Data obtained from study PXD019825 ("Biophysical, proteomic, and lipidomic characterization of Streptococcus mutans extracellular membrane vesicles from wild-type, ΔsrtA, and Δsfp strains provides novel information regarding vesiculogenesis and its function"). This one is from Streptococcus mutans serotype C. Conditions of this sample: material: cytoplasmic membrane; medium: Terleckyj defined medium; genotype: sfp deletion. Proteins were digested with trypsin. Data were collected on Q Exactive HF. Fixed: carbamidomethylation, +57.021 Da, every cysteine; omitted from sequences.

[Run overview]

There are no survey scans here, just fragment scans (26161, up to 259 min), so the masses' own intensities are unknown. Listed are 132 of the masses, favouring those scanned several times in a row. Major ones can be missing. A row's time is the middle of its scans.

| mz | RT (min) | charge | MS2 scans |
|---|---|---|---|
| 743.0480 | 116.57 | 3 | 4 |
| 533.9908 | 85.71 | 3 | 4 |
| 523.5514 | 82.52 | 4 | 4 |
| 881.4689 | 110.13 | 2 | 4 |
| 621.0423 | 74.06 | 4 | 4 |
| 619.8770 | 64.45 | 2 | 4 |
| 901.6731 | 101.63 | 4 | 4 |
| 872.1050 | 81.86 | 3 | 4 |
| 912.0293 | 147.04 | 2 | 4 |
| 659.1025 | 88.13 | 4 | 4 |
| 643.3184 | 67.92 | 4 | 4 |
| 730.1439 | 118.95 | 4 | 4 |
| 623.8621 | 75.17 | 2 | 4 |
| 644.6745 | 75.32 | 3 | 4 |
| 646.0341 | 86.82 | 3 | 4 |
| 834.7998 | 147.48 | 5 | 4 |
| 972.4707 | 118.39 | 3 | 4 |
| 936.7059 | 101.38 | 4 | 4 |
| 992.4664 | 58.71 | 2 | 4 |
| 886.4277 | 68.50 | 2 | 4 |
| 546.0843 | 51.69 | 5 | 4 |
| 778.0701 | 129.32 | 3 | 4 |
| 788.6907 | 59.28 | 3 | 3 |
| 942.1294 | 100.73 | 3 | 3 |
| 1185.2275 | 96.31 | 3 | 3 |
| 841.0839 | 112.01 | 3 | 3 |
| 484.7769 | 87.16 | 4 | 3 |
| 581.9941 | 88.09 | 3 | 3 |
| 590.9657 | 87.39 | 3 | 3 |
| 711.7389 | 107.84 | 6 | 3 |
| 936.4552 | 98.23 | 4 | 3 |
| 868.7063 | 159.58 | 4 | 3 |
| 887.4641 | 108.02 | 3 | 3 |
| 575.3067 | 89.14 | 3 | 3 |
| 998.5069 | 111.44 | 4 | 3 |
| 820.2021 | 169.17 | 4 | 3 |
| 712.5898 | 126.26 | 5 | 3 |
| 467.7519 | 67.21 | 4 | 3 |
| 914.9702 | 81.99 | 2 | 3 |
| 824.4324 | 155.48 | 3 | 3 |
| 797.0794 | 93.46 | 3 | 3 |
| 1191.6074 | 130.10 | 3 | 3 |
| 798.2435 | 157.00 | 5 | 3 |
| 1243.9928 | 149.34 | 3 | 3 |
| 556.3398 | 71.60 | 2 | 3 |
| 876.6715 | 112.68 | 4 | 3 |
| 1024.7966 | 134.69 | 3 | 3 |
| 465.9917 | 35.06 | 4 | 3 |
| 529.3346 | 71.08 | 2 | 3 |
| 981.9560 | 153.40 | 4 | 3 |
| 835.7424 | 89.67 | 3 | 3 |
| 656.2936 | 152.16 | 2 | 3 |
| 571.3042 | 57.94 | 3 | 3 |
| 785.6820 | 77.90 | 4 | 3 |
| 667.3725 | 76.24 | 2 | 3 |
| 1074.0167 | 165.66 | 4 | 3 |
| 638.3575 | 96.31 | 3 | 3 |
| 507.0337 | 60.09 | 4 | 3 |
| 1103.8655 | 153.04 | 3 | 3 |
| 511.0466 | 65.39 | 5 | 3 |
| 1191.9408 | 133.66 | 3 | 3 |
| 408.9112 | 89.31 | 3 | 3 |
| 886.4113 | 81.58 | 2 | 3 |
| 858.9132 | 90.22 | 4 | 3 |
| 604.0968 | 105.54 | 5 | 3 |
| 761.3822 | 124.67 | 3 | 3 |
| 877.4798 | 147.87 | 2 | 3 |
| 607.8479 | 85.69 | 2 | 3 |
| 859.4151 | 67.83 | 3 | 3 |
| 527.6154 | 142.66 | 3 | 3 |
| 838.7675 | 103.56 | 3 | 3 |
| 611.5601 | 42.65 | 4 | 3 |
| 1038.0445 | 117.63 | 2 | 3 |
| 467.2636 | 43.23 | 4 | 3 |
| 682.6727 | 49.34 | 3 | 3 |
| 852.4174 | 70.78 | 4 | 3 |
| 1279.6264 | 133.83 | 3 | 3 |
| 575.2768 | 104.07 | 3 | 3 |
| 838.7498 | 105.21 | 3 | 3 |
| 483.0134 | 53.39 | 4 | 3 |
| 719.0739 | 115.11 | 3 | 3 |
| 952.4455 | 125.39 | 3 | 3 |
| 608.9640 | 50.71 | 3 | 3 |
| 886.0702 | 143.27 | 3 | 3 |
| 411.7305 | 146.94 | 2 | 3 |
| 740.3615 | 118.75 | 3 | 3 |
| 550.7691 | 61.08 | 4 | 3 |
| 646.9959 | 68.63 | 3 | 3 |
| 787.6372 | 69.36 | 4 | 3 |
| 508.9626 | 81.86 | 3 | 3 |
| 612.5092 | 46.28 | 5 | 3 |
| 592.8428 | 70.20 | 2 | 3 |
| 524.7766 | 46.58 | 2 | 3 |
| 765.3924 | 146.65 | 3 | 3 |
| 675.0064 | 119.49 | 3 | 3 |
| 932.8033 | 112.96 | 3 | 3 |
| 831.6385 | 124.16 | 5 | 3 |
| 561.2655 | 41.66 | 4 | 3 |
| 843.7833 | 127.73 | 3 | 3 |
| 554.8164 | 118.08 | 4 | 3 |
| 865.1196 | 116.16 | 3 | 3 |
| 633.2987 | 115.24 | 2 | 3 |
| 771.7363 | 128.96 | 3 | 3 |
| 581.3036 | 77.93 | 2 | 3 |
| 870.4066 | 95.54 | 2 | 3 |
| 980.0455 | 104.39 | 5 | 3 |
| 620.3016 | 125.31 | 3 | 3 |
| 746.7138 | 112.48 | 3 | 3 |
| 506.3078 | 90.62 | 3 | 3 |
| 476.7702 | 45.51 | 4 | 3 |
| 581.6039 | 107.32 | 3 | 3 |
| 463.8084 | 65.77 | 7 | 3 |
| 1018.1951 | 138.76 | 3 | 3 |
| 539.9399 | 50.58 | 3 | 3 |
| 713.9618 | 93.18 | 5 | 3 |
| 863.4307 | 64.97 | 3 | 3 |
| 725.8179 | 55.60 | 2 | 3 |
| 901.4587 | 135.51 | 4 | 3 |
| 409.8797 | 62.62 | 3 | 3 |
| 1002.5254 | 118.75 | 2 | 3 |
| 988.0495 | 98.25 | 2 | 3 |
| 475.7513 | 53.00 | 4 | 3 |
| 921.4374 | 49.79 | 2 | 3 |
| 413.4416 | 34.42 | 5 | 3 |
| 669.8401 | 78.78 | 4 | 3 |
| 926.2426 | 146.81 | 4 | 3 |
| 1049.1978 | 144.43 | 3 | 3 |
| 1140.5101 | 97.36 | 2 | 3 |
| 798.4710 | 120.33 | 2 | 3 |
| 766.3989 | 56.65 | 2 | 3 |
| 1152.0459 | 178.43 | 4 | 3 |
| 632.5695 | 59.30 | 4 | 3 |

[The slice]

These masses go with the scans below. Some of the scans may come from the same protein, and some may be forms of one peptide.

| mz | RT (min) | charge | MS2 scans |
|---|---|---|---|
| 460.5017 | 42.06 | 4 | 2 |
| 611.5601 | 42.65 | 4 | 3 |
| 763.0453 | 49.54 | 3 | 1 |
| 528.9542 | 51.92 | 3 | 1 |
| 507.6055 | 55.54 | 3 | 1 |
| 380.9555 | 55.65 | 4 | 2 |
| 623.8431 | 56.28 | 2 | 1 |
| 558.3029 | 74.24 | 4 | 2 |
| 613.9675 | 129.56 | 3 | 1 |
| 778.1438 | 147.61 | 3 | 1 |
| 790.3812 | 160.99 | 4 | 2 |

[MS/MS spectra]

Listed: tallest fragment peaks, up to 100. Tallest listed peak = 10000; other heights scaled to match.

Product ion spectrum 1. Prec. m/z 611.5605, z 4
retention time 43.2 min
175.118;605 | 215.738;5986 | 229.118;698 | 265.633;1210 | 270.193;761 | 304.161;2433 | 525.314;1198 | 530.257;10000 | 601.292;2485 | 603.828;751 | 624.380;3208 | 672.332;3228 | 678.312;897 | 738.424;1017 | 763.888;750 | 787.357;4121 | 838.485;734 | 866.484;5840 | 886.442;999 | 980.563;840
Putative peptide: RLPSAVNQPKDYSSIDAAPEER 0.99
Annotated peaks: 530.257 is y4, 866.484 is b8, 787.357 is y7, 672.332 is y6, 624.380 is b6, 601.292 is y5, 304.161 is y2, 265.633 is y4²⁺, 525.314 is b5, 738.424 is b7, 886.442 is b16²⁺, 678.312 is internal PKDYSS, 270.193 is b2, 603.828 is b11²⁺, 763.888 is b14-NH3²⁺, 838.485 is a8, 229.118 is internal ID, 175.118 is y1

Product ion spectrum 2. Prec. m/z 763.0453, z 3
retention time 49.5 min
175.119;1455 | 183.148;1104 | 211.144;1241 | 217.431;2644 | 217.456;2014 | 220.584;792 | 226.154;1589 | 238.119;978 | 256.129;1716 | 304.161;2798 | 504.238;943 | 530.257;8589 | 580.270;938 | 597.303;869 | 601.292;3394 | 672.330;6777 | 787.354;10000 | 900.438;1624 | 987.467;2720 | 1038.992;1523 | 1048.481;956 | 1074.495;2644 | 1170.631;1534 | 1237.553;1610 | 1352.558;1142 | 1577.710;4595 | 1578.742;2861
Against scan 1, the neutral mass is about 156.10 Da lighter. Shared peaks include scan 1's y1, y2, y4, y5, y6 and y7.
Putative peptide: LPSAVNQPKDYSSIDAAPEER 0.99
Annotated peaks: 787.354 is y7, 530.257 is y4, 672.330 is y6, 601.292 is y5, 304.161 is y2, 987.467 is y9, 1074.495 is y10, 256.129 is internal PSA, 900.438 is y8, 1237.553 is y11, 226.154 is internal PK, 1038.992 is y19²⁺, 175.119 is y1, 211.144 is b2, 183.148 is a2, 238.119 is internal PSA-H2O, 1048.481 is b20-NH3²⁺

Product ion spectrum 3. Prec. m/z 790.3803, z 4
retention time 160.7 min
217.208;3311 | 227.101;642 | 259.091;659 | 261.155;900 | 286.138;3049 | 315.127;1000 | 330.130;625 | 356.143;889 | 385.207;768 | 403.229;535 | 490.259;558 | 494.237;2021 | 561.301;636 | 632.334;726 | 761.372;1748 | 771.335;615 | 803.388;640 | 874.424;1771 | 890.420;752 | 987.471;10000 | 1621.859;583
Putative peptide: no confident match

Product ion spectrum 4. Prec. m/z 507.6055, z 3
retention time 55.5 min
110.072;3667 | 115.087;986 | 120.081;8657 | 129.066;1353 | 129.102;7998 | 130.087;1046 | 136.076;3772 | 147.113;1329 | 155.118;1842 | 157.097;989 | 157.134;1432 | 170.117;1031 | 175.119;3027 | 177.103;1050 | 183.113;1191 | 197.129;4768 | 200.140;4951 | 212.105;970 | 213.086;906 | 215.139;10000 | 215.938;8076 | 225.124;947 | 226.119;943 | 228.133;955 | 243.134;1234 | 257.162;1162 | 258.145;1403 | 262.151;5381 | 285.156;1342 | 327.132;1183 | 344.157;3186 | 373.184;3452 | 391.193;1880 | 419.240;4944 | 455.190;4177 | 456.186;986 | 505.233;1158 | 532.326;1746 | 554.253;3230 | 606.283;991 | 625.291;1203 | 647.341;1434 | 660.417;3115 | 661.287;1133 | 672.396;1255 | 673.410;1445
Putative peptide: NLGFEYHKLPFR 0.99
Annotated peaks: 120.081 is immonium F, 200.140 is a2, 419.240 is y3, 136.076 is immonium Y, 110.072 is immonium H, 660.417 is y5, 175.119 is y1, 532.326 is y4, 647.341 is y10²⁺, 285.156 is b3, 257.162 is a3, 228.133 is b2

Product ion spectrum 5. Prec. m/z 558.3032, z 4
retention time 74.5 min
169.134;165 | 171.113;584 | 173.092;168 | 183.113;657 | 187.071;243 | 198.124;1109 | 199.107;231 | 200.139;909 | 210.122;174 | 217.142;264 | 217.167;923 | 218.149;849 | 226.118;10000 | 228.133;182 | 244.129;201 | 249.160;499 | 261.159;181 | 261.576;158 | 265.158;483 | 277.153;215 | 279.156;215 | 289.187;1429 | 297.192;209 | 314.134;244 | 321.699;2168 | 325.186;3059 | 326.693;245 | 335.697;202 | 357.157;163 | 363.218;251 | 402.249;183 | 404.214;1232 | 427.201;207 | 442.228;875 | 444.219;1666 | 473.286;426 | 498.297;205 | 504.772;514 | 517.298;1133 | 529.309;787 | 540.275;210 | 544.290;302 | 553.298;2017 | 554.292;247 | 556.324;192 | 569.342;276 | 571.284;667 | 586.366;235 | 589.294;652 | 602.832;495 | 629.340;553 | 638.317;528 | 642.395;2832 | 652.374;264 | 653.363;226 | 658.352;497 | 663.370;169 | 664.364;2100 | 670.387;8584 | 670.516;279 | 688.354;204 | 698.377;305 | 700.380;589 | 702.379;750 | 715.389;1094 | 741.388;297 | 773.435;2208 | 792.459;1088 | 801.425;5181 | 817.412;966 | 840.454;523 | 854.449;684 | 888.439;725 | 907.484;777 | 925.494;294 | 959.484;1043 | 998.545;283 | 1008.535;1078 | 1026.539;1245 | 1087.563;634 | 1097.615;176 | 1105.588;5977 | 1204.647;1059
Putative peptide: TADRLLMPQVPTDKFIDAAK 0.99
Annotated peaks: 226.118 is internal PQ, 670.387 is b6, 1105.588 is y10, 801.425 is b7, 325.186 is internal PQV, 642.395 is a6, 773.435 is a7, 664.364 is y6, 553.298 is y10²⁺, 444.219 is b4, 289.187 is y3, 1026.539 is b9, 404.214 is y4, 517.298 is y5, 198.124 is internal PQ-CO, 715.389 is y13²⁺, 792.459 is y7, 1008.535 is y9, 1204.647 is y11, 200.139 is y2-H2O, 442.228 is internal PTDK, 218.149 is y2, 907.484 is y8, 702.379 is internal PTDKFI, 589.294 is internal PTDKF, 171.113 is internal PT-CO, 638.317 is internal PQVPTD, 504.772 is y9²⁺, 658.352 is y12-NH3²⁺, 602.832 is y11²⁺, 544.290 is y10-H2O²⁺, 998.545 is a9, 652.374 is b6-H2O, 326.693 is b6-H2O²⁺, 314.134 is internal PTD, 187.071 is internal AD, 199.107 is internal PT, 653.363 is b6-NH3, 279.156 is b5²⁺, 540.275 is b5-NH3, 335.697 is b6²⁺, 244.129 is internal DK, 228.133 is internal QV, 261.159 is internal FI, 173.092 is b2, 357.157 is internal MPQ

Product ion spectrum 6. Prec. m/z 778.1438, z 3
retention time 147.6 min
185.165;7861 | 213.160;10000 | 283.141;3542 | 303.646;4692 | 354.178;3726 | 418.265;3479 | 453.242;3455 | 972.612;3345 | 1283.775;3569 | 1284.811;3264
Putative peptide: VIIPNAAVVATPTLINTLIGLTK 0.60 / something else 0.40
Annotated peaks: 213.160 is b2, 185.165 is a2, 354.178 is internal PNAA, 1283.775 is y12, 283.141 is internal PNA, 418.265 is y4, 972.612 is y9

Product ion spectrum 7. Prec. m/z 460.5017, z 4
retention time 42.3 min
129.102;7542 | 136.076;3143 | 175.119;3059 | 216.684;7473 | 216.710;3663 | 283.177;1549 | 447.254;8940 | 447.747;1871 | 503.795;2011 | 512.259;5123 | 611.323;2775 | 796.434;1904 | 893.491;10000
Putative peptide: VGGNYAASLLPGKVAHER 0.90
Annotated peaks: 893.491 is y8, 447.254 is y8²⁺, 129.102 is a2, 512.259 is y4, 136.076 is immonium Y, 175.119 is y1, 611.323 is y5, 503.795 is y9²⁺, 796.434 is y7, 283.177 is internal PGK

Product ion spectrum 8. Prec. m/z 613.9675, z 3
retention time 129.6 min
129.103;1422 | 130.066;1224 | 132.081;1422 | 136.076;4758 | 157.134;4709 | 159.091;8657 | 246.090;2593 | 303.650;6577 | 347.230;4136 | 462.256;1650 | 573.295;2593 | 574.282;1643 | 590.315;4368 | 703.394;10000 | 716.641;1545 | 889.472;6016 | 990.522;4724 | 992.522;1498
Putative peptide: MNYQEALTWIQDSLK 0.99
Annotated peaks: 703.394 is y6, 159.091 is immonium W, 889.472 is y7, 136.076 is immonium Y, 990.522 is y8, 590.315 is y5, 347.230 is y3, 246.090 is b2, 573.295 is y5-NH3, 462.256 is y4, 129.103 is y1-H2O

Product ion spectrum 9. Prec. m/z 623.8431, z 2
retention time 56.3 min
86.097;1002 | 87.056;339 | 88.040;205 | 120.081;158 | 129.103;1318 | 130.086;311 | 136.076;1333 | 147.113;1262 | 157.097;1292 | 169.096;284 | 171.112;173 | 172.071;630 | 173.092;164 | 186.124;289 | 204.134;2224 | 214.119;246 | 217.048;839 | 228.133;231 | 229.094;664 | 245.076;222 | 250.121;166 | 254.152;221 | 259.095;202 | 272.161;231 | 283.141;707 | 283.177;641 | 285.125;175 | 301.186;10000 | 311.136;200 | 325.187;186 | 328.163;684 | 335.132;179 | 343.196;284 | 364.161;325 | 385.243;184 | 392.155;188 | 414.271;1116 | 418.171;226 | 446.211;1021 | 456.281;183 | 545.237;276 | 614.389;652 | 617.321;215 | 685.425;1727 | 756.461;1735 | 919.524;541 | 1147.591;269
Putative peptide: VGGNYAASLLPGK 0.99
Annotated peaks: 301.186 is y3, 204.134 is y2, 756.461 is y8, 685.425 is y7, 136.076 is immonium Y, 129.103 is a2, 157.097 is b2, 147.113 is y1, 414.271 is y4, 86.097 is immonium L/I, 328.163 is b4, 229.094 is internal GGN, 614.389 is y6, 283.177 is y3-H2O, 172.071 is internal GN, 919.524 is y9, 87.056 is immonium N, 130.086 is y1-NH3, 186.124 is a3, 343.196 is internal AASL, 545.237 is b6-NH3, 214.119 is b3, 272.161 is internal ASL, 254.152 is internal ASL-H2O, 311.136 is b4-NH3, 392.155 is internal GGNY, 385.243 is internal ASLL, 335.132 is internal GNY

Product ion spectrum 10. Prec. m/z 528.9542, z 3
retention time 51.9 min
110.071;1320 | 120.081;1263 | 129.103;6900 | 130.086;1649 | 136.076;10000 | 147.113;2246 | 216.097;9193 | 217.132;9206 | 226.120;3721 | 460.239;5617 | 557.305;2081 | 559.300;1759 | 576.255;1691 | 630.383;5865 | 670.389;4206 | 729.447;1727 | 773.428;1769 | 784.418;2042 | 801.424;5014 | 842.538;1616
Compared with scan 5, this peptide measures about 645.34 Da lighter. The peaks in common include that scan's b6 and b7. Moved by the same mass: that scan's y7 to 147.113 (y1 here), y10 to 460.239 (y4 here), y11 to 559.300 (y5 here).
Putative peptide: TADRLLMPQVPTDK 0.90
Annotated peaks: 129.103 is y1-H2O, 460.239 is y4, 801.424 is b7, 670.389 is b6, 147.113 is y1, 557.305 is b5, 784.418 is y7, 773.428 is a7, 559.300 is y5, 130.086 is y1-NH3

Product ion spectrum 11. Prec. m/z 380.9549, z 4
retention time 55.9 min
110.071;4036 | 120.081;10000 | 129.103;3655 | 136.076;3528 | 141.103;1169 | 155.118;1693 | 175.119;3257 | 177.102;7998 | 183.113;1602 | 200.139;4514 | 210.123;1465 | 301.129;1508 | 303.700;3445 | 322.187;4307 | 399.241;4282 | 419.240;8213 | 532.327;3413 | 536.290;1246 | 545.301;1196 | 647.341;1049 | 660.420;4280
The same neutral mass as scan 4, in a different charge state and at about the same time. The peaks in common include scan 4's y1, y3, y4, y5 and y10²⁺.
Putative peptide: NLGFEYHKLPFR 0.99
Annotated peaks: 120.081 is immonium F, 419.240 is y3, 200.139 is a2, 322.187 is y2, 399.241 is y6²⁺, 660.420 is y5, 110.071 is immonium H, 136.076 is immonium Y, 532.327 is y4, 175.119 is y1, 301.129 is internal YH, 210.123 is y3²⁺, 536.290 is y8-H2O²⁺, 545.301 is y8²⁺, 647.341 is y10²⁺

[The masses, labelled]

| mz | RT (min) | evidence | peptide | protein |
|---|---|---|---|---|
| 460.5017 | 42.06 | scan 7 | VGGNYAASLLPGKVAHER | Branched-chain-amino-acid aminotransferase (A0AAX1K3V3) |
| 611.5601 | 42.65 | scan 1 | RLPSAVNQPKDYSSIDAAPEER | tuf |
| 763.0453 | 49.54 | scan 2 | LPSAVNQPKDYSSIDAAPEER | tuf |
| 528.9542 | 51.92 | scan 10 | TADRLLMPQVPTDK | Branched-chain-amino-acid aminotransferase (A0AAX1K3V3) |
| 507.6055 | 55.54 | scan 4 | NLGFEYHKLPFR | Branched-chain-amino-acid aminotransferase (A0AAX1K3V3) |
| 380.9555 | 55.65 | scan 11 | NLGFEYHKLPFR | Branched-chain-amino-acid aminotransferase (A0AAX1K3V3) |
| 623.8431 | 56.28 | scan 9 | VGGNYAASLLPGK | Branched-chain-amino-acid aminotransferase (A0AAX1K3V3) |
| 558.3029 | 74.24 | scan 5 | TADRLLMPQVPTDKFIDAAK | Branched-chain-amino-acid aminotransferase (A0AAX1K3V3) |
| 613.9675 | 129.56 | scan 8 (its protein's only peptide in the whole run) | MNYQEALTWIQDSLK | tetrahydrofolate synthase (A0AAX1K4V4) (rests on one peptide) |
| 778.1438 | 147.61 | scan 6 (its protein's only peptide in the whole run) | VIIPNAAVVATPTLINTLIGLTK (uncertain) | Amino acid ABC transporter permease (A0AAX1JZX6), if the peptide is right (rests on one peptide) |
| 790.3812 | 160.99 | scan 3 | unknown | - |

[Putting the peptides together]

- Scans 1 and 2: 2 peptides of Elongation factor Tu (tuf, P72483). These scans cover residues 39-60 of its 398 residues.
- Scans 4, 5, 7, 9, 10 and 11: 5 peptides of Branched-chain-amino-acid aminotransferase (IGS65_002285, A0AAX1K3V3). These scans cover residues 9-20, 85-104 and 185-202 of its 341 residues.